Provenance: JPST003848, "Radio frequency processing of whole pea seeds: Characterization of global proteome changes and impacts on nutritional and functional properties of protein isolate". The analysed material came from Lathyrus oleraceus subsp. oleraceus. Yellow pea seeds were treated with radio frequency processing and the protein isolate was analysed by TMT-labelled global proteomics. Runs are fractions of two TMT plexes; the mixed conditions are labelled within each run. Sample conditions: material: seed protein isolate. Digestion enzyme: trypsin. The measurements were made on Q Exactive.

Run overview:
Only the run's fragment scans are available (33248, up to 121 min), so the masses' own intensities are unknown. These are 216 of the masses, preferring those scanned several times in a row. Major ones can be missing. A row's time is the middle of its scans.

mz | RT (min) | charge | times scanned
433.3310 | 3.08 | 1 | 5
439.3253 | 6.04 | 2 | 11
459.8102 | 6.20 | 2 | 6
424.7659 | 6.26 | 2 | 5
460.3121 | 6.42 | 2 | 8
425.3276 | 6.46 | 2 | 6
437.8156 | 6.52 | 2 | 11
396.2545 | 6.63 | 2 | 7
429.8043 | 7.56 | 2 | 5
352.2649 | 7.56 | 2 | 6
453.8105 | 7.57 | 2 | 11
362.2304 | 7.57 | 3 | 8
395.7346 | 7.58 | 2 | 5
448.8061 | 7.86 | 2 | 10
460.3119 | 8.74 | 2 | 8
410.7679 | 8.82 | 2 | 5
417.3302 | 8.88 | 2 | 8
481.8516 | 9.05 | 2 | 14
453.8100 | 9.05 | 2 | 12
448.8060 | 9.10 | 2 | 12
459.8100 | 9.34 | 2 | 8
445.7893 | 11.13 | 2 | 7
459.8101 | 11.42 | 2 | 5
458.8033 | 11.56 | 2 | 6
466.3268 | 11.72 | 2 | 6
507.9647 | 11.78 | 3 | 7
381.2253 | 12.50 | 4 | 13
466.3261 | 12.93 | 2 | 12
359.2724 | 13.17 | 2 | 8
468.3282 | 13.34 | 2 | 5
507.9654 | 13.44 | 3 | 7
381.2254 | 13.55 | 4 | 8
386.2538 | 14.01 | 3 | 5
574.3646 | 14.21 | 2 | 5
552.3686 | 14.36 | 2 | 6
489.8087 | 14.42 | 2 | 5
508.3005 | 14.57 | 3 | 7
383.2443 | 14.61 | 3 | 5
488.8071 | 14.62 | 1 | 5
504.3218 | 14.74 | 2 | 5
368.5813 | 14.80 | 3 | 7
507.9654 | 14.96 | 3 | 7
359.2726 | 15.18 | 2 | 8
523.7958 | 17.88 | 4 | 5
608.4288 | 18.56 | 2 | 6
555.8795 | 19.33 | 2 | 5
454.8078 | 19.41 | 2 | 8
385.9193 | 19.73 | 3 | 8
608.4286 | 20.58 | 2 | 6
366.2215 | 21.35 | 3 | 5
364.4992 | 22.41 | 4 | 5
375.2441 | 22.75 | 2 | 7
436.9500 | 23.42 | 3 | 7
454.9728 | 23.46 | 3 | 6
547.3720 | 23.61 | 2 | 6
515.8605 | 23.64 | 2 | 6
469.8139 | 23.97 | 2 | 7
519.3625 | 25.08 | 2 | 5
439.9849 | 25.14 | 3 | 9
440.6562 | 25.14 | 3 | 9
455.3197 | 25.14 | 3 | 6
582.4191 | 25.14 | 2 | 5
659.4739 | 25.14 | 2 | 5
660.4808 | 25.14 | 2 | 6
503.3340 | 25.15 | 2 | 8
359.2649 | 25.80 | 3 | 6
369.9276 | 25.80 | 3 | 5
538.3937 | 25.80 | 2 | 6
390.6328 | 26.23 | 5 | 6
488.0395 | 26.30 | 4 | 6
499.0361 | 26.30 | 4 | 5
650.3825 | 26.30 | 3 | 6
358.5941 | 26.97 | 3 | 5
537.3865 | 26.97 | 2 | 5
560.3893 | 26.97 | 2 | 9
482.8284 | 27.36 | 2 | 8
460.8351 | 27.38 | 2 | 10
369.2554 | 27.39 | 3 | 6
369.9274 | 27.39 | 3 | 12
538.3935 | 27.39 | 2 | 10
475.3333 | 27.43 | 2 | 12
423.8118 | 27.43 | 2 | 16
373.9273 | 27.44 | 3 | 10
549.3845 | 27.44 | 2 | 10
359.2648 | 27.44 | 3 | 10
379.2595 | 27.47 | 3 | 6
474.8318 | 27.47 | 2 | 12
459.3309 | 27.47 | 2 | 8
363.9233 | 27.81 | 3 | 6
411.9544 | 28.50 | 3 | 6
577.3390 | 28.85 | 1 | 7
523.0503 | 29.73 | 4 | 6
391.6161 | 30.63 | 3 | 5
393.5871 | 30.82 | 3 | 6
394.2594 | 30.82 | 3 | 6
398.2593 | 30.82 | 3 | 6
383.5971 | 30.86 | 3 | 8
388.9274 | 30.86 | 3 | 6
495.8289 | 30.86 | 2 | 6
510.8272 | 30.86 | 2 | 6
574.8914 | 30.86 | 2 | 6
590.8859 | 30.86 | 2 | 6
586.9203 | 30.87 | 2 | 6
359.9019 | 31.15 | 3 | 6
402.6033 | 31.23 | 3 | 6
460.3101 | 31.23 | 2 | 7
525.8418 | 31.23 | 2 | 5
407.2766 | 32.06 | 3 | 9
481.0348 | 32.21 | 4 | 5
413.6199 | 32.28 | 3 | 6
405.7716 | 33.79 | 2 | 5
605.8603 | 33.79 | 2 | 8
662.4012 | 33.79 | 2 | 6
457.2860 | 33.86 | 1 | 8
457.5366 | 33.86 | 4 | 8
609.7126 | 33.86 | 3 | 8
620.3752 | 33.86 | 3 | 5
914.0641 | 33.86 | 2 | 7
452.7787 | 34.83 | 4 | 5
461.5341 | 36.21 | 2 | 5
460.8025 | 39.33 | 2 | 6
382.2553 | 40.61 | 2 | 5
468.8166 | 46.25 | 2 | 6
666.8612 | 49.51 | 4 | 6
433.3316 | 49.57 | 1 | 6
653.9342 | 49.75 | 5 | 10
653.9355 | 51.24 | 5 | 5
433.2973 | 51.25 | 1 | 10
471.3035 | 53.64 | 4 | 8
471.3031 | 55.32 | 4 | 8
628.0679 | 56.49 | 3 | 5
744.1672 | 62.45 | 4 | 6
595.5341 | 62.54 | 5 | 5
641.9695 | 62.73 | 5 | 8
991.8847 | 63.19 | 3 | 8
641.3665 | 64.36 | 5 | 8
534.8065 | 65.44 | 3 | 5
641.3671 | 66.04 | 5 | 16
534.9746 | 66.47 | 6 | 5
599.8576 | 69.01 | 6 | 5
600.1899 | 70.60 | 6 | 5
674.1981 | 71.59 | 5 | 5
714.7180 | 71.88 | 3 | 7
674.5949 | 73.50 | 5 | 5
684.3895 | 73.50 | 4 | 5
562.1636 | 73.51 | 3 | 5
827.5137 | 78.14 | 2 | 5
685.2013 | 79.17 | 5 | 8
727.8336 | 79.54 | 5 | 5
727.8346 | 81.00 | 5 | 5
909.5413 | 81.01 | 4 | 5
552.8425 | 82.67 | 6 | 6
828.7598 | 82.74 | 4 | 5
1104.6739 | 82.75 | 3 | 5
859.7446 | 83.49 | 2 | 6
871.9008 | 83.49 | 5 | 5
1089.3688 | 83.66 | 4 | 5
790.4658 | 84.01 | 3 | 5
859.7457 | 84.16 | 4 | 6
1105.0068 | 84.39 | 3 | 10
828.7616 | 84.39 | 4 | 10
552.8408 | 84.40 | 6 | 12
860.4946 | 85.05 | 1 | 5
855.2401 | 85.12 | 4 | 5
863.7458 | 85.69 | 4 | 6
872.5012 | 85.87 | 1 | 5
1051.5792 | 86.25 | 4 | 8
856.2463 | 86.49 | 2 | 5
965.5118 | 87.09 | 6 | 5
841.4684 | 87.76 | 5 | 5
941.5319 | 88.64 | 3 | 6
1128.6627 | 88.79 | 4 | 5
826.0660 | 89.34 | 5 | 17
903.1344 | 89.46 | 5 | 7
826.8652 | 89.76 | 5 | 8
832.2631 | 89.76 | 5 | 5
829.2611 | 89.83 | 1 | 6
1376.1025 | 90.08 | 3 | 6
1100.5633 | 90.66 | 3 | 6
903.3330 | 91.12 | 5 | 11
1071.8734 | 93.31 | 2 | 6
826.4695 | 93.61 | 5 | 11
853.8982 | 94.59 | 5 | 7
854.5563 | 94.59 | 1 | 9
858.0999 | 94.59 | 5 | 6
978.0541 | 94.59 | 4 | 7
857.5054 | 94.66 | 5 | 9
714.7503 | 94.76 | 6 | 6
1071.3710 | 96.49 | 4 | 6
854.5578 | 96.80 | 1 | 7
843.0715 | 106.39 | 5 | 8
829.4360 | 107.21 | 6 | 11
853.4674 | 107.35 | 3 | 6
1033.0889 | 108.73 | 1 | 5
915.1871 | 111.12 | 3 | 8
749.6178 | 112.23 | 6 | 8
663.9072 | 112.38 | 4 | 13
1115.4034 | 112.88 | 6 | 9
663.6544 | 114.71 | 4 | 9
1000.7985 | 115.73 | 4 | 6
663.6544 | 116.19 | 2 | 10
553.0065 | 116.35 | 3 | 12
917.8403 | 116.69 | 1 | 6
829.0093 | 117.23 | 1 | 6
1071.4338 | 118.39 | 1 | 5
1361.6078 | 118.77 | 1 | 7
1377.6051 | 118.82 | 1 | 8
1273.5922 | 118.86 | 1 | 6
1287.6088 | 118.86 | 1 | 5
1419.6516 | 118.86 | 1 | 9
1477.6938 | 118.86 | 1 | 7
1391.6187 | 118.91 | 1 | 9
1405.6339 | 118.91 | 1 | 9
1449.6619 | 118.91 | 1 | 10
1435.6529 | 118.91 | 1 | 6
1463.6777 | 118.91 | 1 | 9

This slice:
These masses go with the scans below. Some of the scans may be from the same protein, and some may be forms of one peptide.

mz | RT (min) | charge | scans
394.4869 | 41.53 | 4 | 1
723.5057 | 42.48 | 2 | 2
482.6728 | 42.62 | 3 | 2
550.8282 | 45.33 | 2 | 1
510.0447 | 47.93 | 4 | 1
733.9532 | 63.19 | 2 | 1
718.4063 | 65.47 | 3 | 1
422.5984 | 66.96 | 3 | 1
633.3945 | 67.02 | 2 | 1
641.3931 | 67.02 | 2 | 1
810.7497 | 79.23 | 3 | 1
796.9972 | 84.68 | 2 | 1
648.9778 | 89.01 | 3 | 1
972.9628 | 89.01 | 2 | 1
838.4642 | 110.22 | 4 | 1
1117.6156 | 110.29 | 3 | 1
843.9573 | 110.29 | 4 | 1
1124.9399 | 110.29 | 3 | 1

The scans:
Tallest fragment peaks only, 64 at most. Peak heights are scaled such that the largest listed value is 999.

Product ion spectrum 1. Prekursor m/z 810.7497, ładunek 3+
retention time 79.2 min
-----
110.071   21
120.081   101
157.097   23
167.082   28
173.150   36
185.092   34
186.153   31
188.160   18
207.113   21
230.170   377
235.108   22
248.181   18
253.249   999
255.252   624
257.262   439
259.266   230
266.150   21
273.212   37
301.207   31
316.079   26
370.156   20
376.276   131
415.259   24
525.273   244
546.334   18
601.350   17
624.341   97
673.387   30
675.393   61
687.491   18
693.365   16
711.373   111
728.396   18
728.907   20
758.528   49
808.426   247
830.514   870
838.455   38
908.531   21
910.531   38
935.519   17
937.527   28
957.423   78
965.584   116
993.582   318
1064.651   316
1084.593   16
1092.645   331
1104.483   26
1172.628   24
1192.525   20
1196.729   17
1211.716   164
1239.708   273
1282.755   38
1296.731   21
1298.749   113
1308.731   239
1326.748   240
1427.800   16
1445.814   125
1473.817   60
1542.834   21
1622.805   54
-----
Suggested sequence: [+229.1629]-AGK[+229.1629]DYVFSFC[+45.9877]PSVC[+45.9877]K[+229.1629]
Assignment confidence: strong
Peak assignments: {"y1+": 376.276, "y2+": 525.273, "y3+": 624.341, "y4+": 711.373, "y5+": 808.426, "y6+": 957.423, "y7+": 1104.483, "b1+": 301.207, "b4+": 830.514, "b5+": 993.582, "b6+": 1092.645, "b7+": 1239.708, "b8+": 1326.748, "b9+": 1473.817, "b10+": 1622.805, "y4-H2O+": 693.365, "b8-H2O+": 1308.731, "a1+": 273.212, "a3+": 687.491, "a5+": 965.584, "a6+": 1064.651, "a7+": 1211.716, "a8+": 1298.749, "a9+": 1445.814, "int. PS-CO": 157.097, "int. PS-H2O": 167.082, "int. PS": 185.092, "int. FS-CO": 207.113, "int. FS": 235.108, "Imm-F": 120.081, "cleaved tag": 230.170}

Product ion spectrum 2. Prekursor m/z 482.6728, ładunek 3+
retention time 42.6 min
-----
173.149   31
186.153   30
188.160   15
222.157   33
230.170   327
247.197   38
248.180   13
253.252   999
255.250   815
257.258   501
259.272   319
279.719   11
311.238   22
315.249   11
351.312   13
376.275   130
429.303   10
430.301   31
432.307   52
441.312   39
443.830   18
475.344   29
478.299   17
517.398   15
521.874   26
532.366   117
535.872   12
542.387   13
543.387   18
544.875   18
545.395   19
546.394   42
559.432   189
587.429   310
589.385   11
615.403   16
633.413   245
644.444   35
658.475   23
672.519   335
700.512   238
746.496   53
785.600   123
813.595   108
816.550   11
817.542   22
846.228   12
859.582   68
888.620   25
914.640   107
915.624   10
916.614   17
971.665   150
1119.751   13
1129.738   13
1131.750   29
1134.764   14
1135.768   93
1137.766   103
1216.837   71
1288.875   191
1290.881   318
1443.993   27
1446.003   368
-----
Suggested sequence: [TMT6plex]-K[TMT6plex]LITGVK[TMT6plex]
Assignment confidence: very strong
Peak assignments: {"y1+": 376.275, "y2+": 475.344, "y3+": 532.366, "y4+": 633.413, "y5+": 746.496, "y6+": 859.582, "b1+": 587.429, "b2+": 700.512, "b3+": 813.595, "b4+": 914.640, "b5+": 971.665, "b6++": 535.872, "y4-H2O+": 615.403, "a1+": 559.432, "a2+": 672.519, "a3+": 785.600, "prec+": 1446.003, "cleaved tag": 230.170}

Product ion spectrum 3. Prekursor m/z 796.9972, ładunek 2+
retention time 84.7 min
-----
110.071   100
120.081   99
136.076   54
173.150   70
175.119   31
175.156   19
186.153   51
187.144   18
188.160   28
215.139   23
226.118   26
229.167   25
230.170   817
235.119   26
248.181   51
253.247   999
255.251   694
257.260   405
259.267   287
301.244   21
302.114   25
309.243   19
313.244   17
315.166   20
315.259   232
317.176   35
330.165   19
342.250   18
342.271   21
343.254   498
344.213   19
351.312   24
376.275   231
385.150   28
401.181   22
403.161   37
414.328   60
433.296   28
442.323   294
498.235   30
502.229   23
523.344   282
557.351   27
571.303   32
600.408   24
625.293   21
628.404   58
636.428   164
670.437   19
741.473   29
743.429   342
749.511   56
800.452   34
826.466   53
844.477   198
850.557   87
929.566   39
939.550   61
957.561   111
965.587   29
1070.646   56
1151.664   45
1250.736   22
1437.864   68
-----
Suggested sequence: [TMT6plex]-LVWDTIIFK[TMT6plex]
Assignment confidence: very strong
Peak assignments: {"y1+": 376.275, "y2+": 523.344, "y3+": 636.428, "y4+": 749.511, "y5+": 850.557, "y6+": 965.587, "y7+": 1151.664, "y8+": 1250.736, "b1+": 343.254, "b2+": 442.323, "b3+": 628.404, "b4+": 743.429, "b5+": 844.477, "b6+": 957.561, "b7+": 1070.646, "b5-H2O+": 826.466, "b6-H2O+": 939.550, "a1+": 315.259, "a2+": 414.328, "a3+": 600.408, "a6+": 929.566, "int. TI-CO": 187.144, "int. TI": 215.139, "int. WD": 302.114, "int. DTI": 330.165, "int. WDT-H2O": 385.150, "int. VWD": 401.181, "int. WDT": 403.161, "int. VWDT": 502.229, "Imm-F": 120.081, "cleaved tag": 230.170}

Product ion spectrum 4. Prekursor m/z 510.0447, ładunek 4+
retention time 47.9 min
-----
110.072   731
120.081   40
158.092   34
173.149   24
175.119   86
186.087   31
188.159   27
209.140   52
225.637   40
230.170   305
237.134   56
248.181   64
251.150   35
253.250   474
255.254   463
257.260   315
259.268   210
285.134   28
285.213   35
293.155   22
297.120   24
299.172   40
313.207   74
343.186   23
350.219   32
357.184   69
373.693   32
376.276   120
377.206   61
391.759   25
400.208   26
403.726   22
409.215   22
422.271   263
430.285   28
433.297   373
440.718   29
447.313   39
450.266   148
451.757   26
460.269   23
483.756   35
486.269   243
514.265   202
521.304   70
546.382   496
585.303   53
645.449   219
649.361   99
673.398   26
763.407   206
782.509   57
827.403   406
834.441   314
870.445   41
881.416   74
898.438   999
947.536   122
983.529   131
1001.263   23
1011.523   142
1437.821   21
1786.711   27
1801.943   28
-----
Suggested sequence: [TMT6plex]-M[Oxidation]HAQNAIMLHVLGK[TMT6plex]
Assignment confidence: very strong
Peak assignments: {"y1+": 376.276, "y2+": 433.297, "y3+": 546.382, "y4+": 645.449, "y5+": 782.509, "y5++": 391.759, "b1+": 377.206, "b2+": 514.265, "b3+": 585.303, "b3++": 293.155, "b4++": 357.184, "b5+": 827.403, "b6+": 898.438, "b7+": 1011.523, "b2-CH4SO+": 450.266, "b3-CH4SO+": 521.304, "b4-CH4SO+": 649.361, "b5-CH4SO+": 763.407, "b6-CH4SO+": 834.441, "b6-NH3+": 881.416, "b6-H2O++": 440.718, "a2+": 486.269, "a6+": 870.445, "a7+": 983.529, "int. NA-CO": 158.092, "int. NA": 186.087, "int. HV-CO": 209.140, "int. HV": 237.134, "int. LH": 251.150, "int. NAI": 299.172, "int. LHV": 350.219, "Imm-H": 110.072, "cleaved tag": 230.170}

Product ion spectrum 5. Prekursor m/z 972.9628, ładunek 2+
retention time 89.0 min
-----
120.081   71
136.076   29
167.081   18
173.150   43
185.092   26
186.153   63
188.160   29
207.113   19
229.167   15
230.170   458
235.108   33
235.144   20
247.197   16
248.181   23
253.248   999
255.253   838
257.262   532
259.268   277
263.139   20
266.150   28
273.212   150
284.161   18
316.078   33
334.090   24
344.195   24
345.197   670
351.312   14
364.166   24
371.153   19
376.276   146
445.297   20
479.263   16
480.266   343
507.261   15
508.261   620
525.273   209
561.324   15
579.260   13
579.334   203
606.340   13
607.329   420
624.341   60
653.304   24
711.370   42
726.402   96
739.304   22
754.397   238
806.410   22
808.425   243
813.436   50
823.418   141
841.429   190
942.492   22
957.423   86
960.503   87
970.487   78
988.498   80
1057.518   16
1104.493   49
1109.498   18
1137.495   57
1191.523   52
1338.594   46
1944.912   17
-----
Against scan 1, this peptide measures about 485.32 Da lighter. Recurring here: scan 1's y1+, y2+, y3+, y4+, y5+, y6+ and y7+. Shifted by that mass: that scan's b4+ to 345.197 (b1+ here), b5+ to 508.261 (b2+ here), b6+ to 607.329 (b3+ here), b7+ to 754.397 (b4+ here), b8+ to 841.429 (b5+ here).
Suggested sequence: [+229.1629]-DYVFSFC[+45.9877]PSVC[+45.9877]K[+229.1629]
Assignment confidence: strong
Peak assignments: {"y1+": 376.276, "y2+": 525.273, "y3+": 624.341, "y4+": 711.370, "y5+": 808.425, "y6+": 957.423, "y7+": 1104.493, "y8+": 1191.523, "y9+": 1338.594, "b1+": 345.197, "b2+": 508.261, "b3+": 607.329, "b4+": 754.397, "b5+": 841.429, "b6+": 988.498, "b7+": 1137.495, "y2-H2O+": 507.261, "b5-H2O+": 823.418, "b6-H2O+": 970.487, "a2+": 480.266, "a3+": 579.334, "a4+": 726.402, "a5+": 813.436, "a6+": 960.503, "a7+": 1109.498, "prec+": 1944.912, "int. PS-H2O": 167.081, "int. PS": 185.092, "int. FS-CO": 207.113, "int. FS": 235.108, "int. YV-CO": 235.144, "int. YV": 263.139, "int. PSV-H2O": 266.150, "int. PSV": 284.161, "int. C[+45.9877]PS-H2O": 316.078, "int. C[+45.9877]PS": 334.090, "Imm-F": 120.081, "Imm-Y": 136.076, "cleaved tag": 230.170}

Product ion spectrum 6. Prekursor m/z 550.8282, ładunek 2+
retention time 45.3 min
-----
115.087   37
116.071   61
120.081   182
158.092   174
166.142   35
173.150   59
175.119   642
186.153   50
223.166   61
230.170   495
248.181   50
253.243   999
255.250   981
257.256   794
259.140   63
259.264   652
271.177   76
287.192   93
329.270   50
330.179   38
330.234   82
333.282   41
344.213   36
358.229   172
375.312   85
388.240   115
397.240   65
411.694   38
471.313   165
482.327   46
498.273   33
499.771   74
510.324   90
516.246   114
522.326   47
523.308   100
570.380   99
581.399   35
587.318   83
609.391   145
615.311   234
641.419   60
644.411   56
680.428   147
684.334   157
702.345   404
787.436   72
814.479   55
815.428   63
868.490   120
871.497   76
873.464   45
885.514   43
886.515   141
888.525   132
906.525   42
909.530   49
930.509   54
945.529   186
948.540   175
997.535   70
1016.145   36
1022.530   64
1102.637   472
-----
Suggested sequence: [TMT6plex]-GARLAGNGR
Assignment confidence: weak
Peak assignments: {"y1+": 175.119, "b1+": 287.192, "b2+": 358.229, "y1-NH3+": 158.092, "a2+": 330.234, "cleaved tag": 230.170}

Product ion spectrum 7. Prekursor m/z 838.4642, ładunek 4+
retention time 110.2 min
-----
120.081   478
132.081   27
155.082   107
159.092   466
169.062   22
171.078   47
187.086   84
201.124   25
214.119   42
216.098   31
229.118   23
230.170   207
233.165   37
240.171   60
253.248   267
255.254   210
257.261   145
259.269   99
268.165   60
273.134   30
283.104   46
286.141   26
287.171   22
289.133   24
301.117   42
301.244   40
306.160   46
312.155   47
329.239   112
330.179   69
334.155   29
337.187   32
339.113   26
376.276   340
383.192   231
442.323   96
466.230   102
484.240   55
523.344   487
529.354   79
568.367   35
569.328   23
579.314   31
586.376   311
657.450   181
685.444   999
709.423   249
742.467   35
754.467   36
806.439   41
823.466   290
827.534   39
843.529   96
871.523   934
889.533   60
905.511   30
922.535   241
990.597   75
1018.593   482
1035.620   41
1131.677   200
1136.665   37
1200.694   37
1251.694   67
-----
Suggested sequence: [TMT6plex]-VLSGVWFLSTGGVEGNPGIDTIVNWFK[TMT6plex]
Assignment confidence: very strong
Peak assignments: {"y1+": 376.276, "y2+": 523.344, "y3+": 709.423, "y4+": 823.466, "y5+": 922.535, "y6+": 1035.620, "y7+": 1136.665, "y8+": 1251.694, "b1+": 329.239, "b2+": 442.323, "b3+": 529.354, "b4+": 586.376, "b5+": 685.444, "b6+": 871.523, "b7+": 1018.593, "b8+": 1131.677, "y4-NH3+": 806.439, "y5-NH3+": 905.511, "b4-H2O+": 568.367, "b9-H2O+": 1200.694, "a1+": 301.244, "a5+": 657.450, "a6+": 843.529, "a7+": 990.597, "int. PG": 155.082, "int. LS": 201.124, "int. VN": 214.119, "int. TGG": 216.098, "int. VE": 229.118, "int. PGI": 268.165, "int. EGN-H2O": 283.104, "int. GVE": 286.141, "int. EGN": 301.117, "int. WF-CO": 306.160, "int. WF": 334.155, "int. PGID": 383.192, "int. PGIDT": 484.240, "Imm-F": 120.081, "Imm-W": 159.092, "cleaved tag": 230.170}

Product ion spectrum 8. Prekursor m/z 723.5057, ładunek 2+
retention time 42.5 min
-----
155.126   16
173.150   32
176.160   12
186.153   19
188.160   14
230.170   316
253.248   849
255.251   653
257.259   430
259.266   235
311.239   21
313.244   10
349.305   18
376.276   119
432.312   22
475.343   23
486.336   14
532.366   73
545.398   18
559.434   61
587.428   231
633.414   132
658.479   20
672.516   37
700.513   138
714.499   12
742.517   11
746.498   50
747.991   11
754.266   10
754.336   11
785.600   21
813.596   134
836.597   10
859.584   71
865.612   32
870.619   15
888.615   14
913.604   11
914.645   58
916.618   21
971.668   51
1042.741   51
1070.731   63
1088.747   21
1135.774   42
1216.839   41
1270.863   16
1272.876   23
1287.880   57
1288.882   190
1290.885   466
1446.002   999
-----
The same neutral mass as scan 2, in a different charge state and at about the same time. Shared peaks include that scan's b4+, b5+, y1+, y2+, y3+, y4+, y5+ and y6+.
Suggested sequence: [TMT6plex]-K[TMT6plex]LITGVK[TMT6plex]
Assignment confidence: very strong
Peak assignments: {"y1+": 376.276, "y2+": 475.343, "y3+": 532.366, "y4+": 633.414, "y5+": 746.498, "y6+": 859.584, "b1+": 587.428, "b2+": 700.513, "b3+": 813.596, "b4+": 914.645, "b5+": 971.668, "b5++": 486.336, "b6+": 1070.731, "a1+": 559.434, "a2+": 672.516, "a3+": 785.600, "a6+": 1042.741, "prec-H2O++": 714.499, "prec+": 1446.002, "cleaved tag": 230.170}

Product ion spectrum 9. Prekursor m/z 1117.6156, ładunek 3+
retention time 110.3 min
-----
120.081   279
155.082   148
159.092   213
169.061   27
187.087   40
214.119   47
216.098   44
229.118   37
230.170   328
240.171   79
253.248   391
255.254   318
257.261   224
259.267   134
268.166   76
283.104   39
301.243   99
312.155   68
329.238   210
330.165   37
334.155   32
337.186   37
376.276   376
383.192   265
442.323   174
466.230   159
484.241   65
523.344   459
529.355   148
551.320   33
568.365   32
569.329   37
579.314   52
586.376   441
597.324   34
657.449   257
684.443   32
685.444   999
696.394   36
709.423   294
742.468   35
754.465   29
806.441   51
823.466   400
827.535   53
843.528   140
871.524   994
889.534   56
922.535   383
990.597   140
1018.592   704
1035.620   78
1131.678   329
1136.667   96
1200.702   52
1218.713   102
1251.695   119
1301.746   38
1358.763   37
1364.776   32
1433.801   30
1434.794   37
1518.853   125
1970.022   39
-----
The same neutral mass as scan 7, in a different charge state and at about the same time. Shared peaks include scan 7's y1+, y2+, y3+, y4+, y5+, y6+, y7+ and y8+.
Suggested sequence: [TMT6plex]-VLSGVWFLSTGGVEGNPGIDTIVNWFK[TMT6plex]
Assignment confidence: very strong
Peak assignments: {"y1+": 376.276, "y2+": 523.344, "y3+": 709.423, "y4+": 823.466, "y5+": 922.535, "y6+": 1035.620, "y7+": 1136.667, "y8+": 1251.695, "y9+": 1364.776, "y11+": 1518.853, "b1+": 329.238, "b2+": 442.323, "b3+": 529.355, "b4+": 586.376, "b5+": 685.444, "b6+": 871.524, "b7+": 1018.592, "b8+": 1131.678, "b9+": 1218.713, "b12+": 1433.801, "y4-NH3+": 806.441, "b4-H2O+": 568.365, "b9-H2O+": 1200.702, "b10-H2O+": 1301.746, "b11-H2O+": 1358.763, "b18-NH3+": 1970.022, "a1+": 301.243, "a5+": 657.449, "a6+": 843.528, "a7+": 990.597, "int. PG": 155.082, "int. VN": 214.119, "int. TGG": 216.098, "int. VE": 229.118, "int. PGI": 268.166, "int. IDT-H2O": 312.155, "int. IDT": 330.165, "int. WF": 334.155, "int. PGID": 383.192, "int. PGIDT": 484.241, "int. PGIDTI": 597.324, "Imm-F": 120.081, "Imm-W": 159.092, "cleaved tag": 230.170, "b12+ M+1": 1434.794}

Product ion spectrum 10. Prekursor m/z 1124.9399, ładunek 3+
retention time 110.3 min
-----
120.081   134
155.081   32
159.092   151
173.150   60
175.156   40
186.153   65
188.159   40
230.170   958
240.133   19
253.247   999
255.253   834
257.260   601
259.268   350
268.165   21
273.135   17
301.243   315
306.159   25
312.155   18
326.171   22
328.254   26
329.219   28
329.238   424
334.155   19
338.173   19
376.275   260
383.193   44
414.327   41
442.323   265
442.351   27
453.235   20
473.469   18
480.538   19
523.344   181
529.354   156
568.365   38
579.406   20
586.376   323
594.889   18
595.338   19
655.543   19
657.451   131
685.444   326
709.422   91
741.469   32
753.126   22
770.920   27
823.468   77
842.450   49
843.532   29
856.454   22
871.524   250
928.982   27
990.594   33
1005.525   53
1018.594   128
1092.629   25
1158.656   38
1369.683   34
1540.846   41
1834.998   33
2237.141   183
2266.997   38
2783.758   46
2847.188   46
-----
Against scan 7, this peptide measures about 21.97 Da heavier. Shared peaks include that scan's b4+, b5+, b6+, b7+, y1+, y2+, y3+ and y4+.
Suggested sequence: [TMT6plex]-VLSGVWFLSTGGVEGNPGIDTIVNWFK[TMT6plex], carrying a sodium ion in place of a proton (+21.982 Da) at an undetermined site
Assignment confidence: strong
Peak assignments: {"y1+": 376.275, "y2+": 523.344, "y3+": 709.422, "y4+": 823.468, "y11+": 1540.846, "y11++": 770.920, "y13++": 856.454, "b1+": 329.238, "b2+": 442.323, "b3+": 529.354, "b4+": 586.376, "b5+": 685.444, "b6+": 871.524, "b7+": 1018.594, "b20+": 2237.141, "b4-H2O+": 568.365, "a1+": 301.243, "a2+": 414.327, "a5+": 657.451, "a6+": 843.532, "a7+": 990.594, "int. PG": 155.081, "int. PGI": 268.165, "int. WF-CO": 306.159, "int. WF": 334.155, "Imm-F": 120.081, "Imm-W": 159.092, "cleaved tag": 230.170}

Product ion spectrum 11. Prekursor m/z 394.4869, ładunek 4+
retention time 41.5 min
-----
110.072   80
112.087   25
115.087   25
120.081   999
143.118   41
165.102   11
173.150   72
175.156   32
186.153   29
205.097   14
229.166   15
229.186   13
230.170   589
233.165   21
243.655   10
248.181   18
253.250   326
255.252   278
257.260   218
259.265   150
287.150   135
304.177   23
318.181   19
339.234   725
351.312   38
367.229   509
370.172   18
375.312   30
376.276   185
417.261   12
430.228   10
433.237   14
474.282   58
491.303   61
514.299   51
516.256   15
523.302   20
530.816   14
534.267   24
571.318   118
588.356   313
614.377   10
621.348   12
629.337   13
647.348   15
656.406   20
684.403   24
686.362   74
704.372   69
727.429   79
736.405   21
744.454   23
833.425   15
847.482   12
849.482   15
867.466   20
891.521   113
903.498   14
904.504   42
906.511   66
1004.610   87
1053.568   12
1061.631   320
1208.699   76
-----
Suggested sequence: [TMT6plex]-HFGLFRPDK[TMT6plex]
Assignment confidence: very strong
Peak assignments: {"y1+": 376.276, "y2+": 491.303, "y3+": 588.356, "y4+": 744.454, "y5+": 891.521, "y6+": 1004.610, "y7+": 1061.631, "y8+": 1208.699, "b1+": 367.229, "b2+": 514.299, "b3+": 571.318, "b4+": 684.403, "y4-NH3+": 727.429, "a1+": 339.234, "a4+": 656.406, "int. FG": 205.097, "int. FR": 304.177, "int. FGL": 318.181, "int. LFR": 417.261, "int. GLFR": 474.282, "int. FRPD": 516.256, "Imm-H": 110.072, "Imm-R-NH3": 112.087, "Imm-F": 120.081, "cleaved tag": 230.170}

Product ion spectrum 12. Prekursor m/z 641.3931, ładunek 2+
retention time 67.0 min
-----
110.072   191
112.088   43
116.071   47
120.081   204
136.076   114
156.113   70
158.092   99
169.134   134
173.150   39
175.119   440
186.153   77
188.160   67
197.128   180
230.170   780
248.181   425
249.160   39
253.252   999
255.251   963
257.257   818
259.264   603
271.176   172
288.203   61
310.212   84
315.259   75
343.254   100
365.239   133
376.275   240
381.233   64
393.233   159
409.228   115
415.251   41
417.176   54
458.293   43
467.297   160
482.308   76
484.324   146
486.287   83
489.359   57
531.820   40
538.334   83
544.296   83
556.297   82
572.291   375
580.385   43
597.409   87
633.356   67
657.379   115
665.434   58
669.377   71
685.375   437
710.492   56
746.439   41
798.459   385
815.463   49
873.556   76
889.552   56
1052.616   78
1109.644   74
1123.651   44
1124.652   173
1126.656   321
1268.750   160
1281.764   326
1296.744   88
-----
Suggested sequence: no reliable match

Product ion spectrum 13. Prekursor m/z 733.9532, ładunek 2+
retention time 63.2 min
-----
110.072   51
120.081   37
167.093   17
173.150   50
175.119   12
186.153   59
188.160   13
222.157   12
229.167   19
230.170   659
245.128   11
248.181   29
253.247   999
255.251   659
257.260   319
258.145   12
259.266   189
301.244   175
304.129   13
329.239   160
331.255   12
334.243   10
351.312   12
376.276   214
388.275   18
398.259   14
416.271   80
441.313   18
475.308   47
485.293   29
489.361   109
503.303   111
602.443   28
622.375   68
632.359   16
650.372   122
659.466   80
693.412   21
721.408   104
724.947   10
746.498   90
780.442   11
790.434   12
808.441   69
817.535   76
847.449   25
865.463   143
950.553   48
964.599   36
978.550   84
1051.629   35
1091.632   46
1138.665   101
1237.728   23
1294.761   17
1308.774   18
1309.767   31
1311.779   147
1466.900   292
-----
Suggested sequence: [TMT6plex]-VSSFASGLLK[TMT6plex]
Assignment confidence: very strong
Peak assignments: {"y1+": 376.276, "y2+": 489.361, "y3+": 602.443, "y4+": 659.466, "y5+": 746.498, "y6+": 817.535, "y7+": 964.599, "y8+": 1051.629, "y9+": 1138.665, "b1+": 329.239, "b2+": 416.271, "b3+": 503.303, "b4+": 650.372, "b5+": 721.408, "b6+": 808.441, "b7+": 865.463, "b8+": 978.550, "b9+": 1091.632, "b2-H2O+": 398.259, "b3-H2O+": 485.293, "b4-H2O+": 632.359, "b6-H2O+": 790.434, "b7-H2O+": 847.449, "a1+": 301.244, "a2+": 388.275, "a3+": 475.308, "a4+": 622.375, "a5+": 693.412, "a6+": 780.442, "a8+": 950.553, "prec-H2O++": 724.947, "prec+": 1466.900, "int. SGL": 258.145, "Imm-F": 120.081, "cleaved tag": 230.170}

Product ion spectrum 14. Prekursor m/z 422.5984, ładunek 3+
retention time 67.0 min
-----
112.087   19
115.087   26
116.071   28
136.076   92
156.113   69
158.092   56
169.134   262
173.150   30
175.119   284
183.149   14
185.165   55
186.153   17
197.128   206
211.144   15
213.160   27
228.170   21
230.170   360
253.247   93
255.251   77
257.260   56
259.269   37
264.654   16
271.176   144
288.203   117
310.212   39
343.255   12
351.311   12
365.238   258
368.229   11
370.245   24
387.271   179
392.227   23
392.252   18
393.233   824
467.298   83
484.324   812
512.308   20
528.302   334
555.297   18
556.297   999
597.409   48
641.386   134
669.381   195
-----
Suggested sequence: [TMT6plex]-YYILPVIR
Assignment confidence: very strong
Peak assignments: {"y1+": 175.119, "y2+": 288.203, "y3+": 387.271, "y4+": 484.324, "y5+": 597.409, "b1+": 393.233, "b2+": 556.297, "b3+": 669.381, "y1-NH3+": 158.092, "y2-NH3+": 271.176, "y3-NH3+": 370.245, "y4-NH3+": 467.298, "a1+": 365.238, "a2+": 528.302, "a3+": 641.386, "int. PV-CO": 169.134, "int. LP-CO": 183.149, "int. VI-CO": 185.165, "int. PV": 197.128, "int. LP": 211.144, "int. VI": 213.160, "int. LPV": 310.212, "Imm-R-NH3": 112.087, "Imm-Y": 136.076, "cleaved tag": 230.170}

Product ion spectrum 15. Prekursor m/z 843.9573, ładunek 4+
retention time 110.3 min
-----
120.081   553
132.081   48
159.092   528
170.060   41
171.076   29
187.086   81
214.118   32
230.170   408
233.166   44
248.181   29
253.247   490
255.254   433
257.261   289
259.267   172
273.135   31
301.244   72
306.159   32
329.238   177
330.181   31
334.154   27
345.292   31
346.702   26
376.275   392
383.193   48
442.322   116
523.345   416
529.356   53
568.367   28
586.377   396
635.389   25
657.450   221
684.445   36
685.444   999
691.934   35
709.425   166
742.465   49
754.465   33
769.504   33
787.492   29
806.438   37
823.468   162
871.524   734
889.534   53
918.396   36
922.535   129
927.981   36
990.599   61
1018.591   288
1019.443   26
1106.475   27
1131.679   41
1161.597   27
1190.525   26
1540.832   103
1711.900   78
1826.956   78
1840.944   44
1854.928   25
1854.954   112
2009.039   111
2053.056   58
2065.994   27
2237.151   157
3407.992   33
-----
The same neutral mass as scan 10, in a different charge state and at about the same time. A modification may sit on another residue here, which would move the fragments between the two sites. Shared peaks include that scan's b5+, b6+, b7+, b20+, y1+, y2+, y3+ and y4+.
Suggested sequence: [TMT6plex]-VLSGVWFLSTGGVEGNPGIDTIVNWFK[TMT6plex] with a sodium ion in place of a proton (+21.982 Da) (unlocalised)
Assignment confidence: strong
Peak assignments: {"y1+": 376.275, "y2+": 523.345, "y3+": 709.425, "y4+": 823.468, "y5+": 922.535, "y14+": 1840.944, "b1+": 329.238, "b2+": 442.322, "b3+": 529.356, "b4+": 586.377, "b5+": 685.444, "b6+": 871.524, "b7+": 1018.591, "b8+": 1131.679, "b16+": 1854.954, "b18+": 2009.039, "b20+": 2237.151, "y3-NH3++": 346.702, "y4-NH3+": 806.438, "b4-H2O+": 568.367, "a1+": 301.244, "a5+": 657.450, "a7+": 990.599, "a16+": 1826.956, "int. VN": 214.118, "int. WF-CO": 306.159, "int. WF": 334.154, "int. PGID": 383.193, "Imm-F": 120.081, "Imm-W": 159.092, "cleaved tag": 230.170}

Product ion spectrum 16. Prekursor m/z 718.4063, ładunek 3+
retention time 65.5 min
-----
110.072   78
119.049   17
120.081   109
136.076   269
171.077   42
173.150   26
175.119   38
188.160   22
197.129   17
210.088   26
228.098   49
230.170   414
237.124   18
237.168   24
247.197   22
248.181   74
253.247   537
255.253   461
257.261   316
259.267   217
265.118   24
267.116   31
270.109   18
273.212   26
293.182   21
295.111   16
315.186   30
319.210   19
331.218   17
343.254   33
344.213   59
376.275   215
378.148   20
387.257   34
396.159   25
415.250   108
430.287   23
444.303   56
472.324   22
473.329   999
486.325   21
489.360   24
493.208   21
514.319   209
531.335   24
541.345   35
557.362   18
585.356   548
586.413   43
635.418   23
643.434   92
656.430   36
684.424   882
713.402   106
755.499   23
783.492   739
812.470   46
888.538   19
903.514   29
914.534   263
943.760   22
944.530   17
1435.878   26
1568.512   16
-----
Suggested sequence: [TMT6plex]-NAVAVVMYTSGSTGLPK[TMT6plex]
Assignment confidence: very strong
Peak assignments: {"y1+": 376.275, "y2+": 473.329, "y2++": 237.168, "y3+": 586.413, "y4+": 643.434, "y7+": 888.538, "b1+": 344.213, "b2+": 415.250, "b3+": 514.319, "b4+": 585.356, "b5+": 684.424, "b6+": 783.492, "b7+": 914.534, "a2+": 387.257, "a3+": 486.325, "a4+": 557.362, "a5+": 656.430, "a6+": 755.499, "int. YT-CO": 237.124, "int. YT": 265.118, "int. MY-CO": 267.116, "int. MY": 295.111, "int. MYT-H2O": 378.148, "int. MYT": 396.159, "Imm-Y": 136.076, "cleaved tag": 230.170}

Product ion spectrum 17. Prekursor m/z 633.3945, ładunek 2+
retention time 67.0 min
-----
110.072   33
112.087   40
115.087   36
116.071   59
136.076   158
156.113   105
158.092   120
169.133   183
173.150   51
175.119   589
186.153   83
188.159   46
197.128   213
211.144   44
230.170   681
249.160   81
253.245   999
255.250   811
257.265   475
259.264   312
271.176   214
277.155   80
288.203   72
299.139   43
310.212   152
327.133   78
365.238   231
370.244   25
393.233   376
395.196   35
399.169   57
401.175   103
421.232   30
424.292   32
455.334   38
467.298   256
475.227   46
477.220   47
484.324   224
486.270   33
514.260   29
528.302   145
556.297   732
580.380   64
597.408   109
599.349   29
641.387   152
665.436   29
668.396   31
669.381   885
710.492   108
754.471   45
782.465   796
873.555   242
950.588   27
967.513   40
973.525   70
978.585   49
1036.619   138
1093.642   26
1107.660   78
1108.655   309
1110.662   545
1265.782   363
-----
The same neutral mass as scan 14, at another charge and at about the same time. Recurring here: scan 14's b1+, b2+, b3+, y1+, y2+, y4+ and y5+.
Suggested sequence: [TMT6plex]-YYILPVIR
Assignment confidence: very strong
Peak assignments: {"y1+": 175.119, "y2+": 288.203, "y4+": 484.324, "y5+": 597.408, "y6+": 710.492, "y7+": 873.555, "b1+": 393.233, "b2+": 556.297, "b3+": 669.381, "b4+": 782.465, "b6+": 978.585, "y1-NH3+": 158.092, "y2-NH3+": 271.176, "y3-NH3+": 370.244, "y4-NH3+": 467.298, "y5-NH3+": 580.380, "a1+": 365.238, "a2+": 528.302, "a3+": 641.387, "a4+": 754.471, "a6+": 950.588, "prec+": 1265.782, "int. PV-CO": 169.133, "int. PV": 197.128, "int. LP": 211.144, "int. YI-CO": 249.160, "int. YI": 277.155, "int. LPV": 310.212, "Imm-R-NH3": 112.087, "Imm-Y": 136.076, "cleaved tag": 230.170}

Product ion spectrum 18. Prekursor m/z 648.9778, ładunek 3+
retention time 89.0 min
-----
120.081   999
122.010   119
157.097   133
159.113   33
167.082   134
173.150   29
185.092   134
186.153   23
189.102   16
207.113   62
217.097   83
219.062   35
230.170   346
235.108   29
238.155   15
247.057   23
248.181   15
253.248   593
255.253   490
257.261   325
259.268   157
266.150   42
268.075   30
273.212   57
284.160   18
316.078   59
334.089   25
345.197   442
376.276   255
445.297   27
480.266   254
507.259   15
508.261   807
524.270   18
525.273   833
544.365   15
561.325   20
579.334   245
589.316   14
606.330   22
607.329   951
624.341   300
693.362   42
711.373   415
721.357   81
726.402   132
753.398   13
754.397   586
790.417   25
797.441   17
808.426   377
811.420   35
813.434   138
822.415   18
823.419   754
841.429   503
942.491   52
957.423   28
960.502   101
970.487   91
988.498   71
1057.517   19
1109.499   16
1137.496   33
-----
Same neutral mass as scan 5, in a different charge state and at about the same time. Recurring here: that scan's b6+, b7+, y1+, y2+, y3+, y4+, y5+ and y6+.
Suggested sequence: [+229.1629]-DYVFSFC[+45.9877]PSVC[+45.9877]K[+229.1629]
Assignment confidence: strong
Peak assignments: {"y1+": 376.276, "y2+": 525.273, "y3+": 624.341, "y4+": 711.373, "y5+": 808.426, "y6+": 957.423, "b1+": 345.197, "b2+": 508.261, "b3+": 607.329, "b4+": 754.397, "b5+": 841.429, "b6+": 988.498, "b7+": 1137.496, "y2-H2O+": 507.259, "y3-H2O+": 606.330, "y4-H2O+": 693.362, "y5-H2O+": 790.417, "b3-H2O+": 589.316, "b5-H2O+": 823.419, "b6-H2O+": 970.487, "a2+": 480.266, "a3+": 579.334, "a4+": 726.402, "a5+": 813.434, "a6+": 960.502, "a7+": 1109.499, "int. PS-CO": 157.097, "int. PS-H2O": 167.082, "int. PS": 185.092, "int. FS-CO": 207.113, "int. FS-H2O": 217.097, "int. C[+45.9877]P-CO": 219.062, "int. FS": 235.108, "int. C[+45.9877]P": 247.057, "int. PSV-H2O": 266.150, "int. PSV": 284.160, "int. C[+45.9877]PS-H2O": 316.078, "int. C[+45.9877]PS": 334.089, "Imm-F": 120.081, "cleaved tag": 230.170}

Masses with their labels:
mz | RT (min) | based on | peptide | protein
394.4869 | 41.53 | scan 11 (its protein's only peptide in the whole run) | [TMT6plex]-HFGLFRPDK[TMT6plex] | glucan endo-1,3-beta-D-glucosidase (A0A9D4VQH9) (rests on one peptide)
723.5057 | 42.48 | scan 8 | [TMT6plex]-K[TMT6plex]LITGVK[TMT6plex] | Uncharacterized protein (A0A9D5BK51)
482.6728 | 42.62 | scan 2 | [TMT6plex]-K[TMT6plex]LITGVK[TMT6plex] | Uncharacterized protein (A0A9D5BK51)
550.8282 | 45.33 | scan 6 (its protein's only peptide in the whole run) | [TMT6plex]-GARLAGNGR (only a guess) | ENT domain-containing protein (A0A9D5BKP6), if the peptide is right (rests on one peptide)
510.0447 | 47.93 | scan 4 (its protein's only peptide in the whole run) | [TMT6plex]-M[Oxidation]HAQNAIMLHVLGK[TMT6plex] | ARGF (rests on one peptide)
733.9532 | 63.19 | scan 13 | [TMT6plex]-VSSFASGLLK[TMT6plex] | Long chain acyl-CoA synthetase 8 (A0A9D4WRR2)
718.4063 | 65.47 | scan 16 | [TMT6plex]-NAVAVVMYTSGSTGLPK[TMT6plex] | Long chain acyl-CoA synthetase 8 (A0A9D4WRR2)
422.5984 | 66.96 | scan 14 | [TMT6plex]-YYILPVIR | Uncharacterized protein (A0A9D5BK51)
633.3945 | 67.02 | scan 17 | [TMT6plex]-YYILPVIR | Uncharacterized protein (A0A9D5BK51)
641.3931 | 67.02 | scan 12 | unknown | -
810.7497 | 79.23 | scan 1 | [+229.1629]-AGK[+229.1629]DYVFSFC[+45.9877]PSVC[+45.9877]K[+229.1629] | Uncharacterized protein (A0A9D5BK51)
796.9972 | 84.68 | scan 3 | [TMT6plex]-LVWDTIIFK[TMT6plex] | Long chain acyl-CoA synthetase 8 (A0A9D4WRR2)
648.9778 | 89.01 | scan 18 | [+229.1629]-DYVFSFC[+45.9877]PSVC[+45.9877]K[+229.1629] | Uncharacterized protein (A0A9D5BK51)
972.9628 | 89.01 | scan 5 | [+229.1629]-DYVFSFC[+45.9877]PSVC[+45.9877]K[+229.1629] | Uncharacterized protein (A0A9D5BK51)
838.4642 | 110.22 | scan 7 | [TMT6plex]-VLSGVWFLSTGGVEGNPGIDTIVNWFK[TMT6plex] | Uncharacterized protein (A0A9D5BK51)
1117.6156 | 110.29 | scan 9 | [TMT6plex]-VLSGVWFLSTGGVEGNPGIDTIVNWFK[TMT6plex] | Uncharacterized protein (A0A9D5BK51)
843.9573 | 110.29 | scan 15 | [TMT6plex]-VLSGVWFLSTGGVEGNPGIDTIVNWFK[TMT6plex], carrying a sodium ion in place of a proton (+21.982 Da) at an undetermined site | Uncharacterized protein (A0A9D5BK51)
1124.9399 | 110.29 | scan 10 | [TMT6plex]-VLSGVWFLSTGGVEGNPGIDTIVNWFK[TMT6plex] and a sodium ion in place of a proton (+21.982 Da), position not fixed by the fragments | Uncharacterized protein (A0A9D5BK51)

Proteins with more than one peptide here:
- Scans 1, 2, 5, 7, 8, 9, 10, 14, 15, 17 and 18: 5 peptides of Uncharacterized protein (KIW84_013360, A0A9D5BK51). These scans cover residues 33-47, 125-151 and 155-169 of its 205 residues.
- Scans 3, 13 and 16: 3 peptides of Long chain acyl-CoA synthetase 8 (KIW84_053074, A0A9D4WRR2). These scans cover residues 146-155, 280-296 and 434-442 of its 726 residues.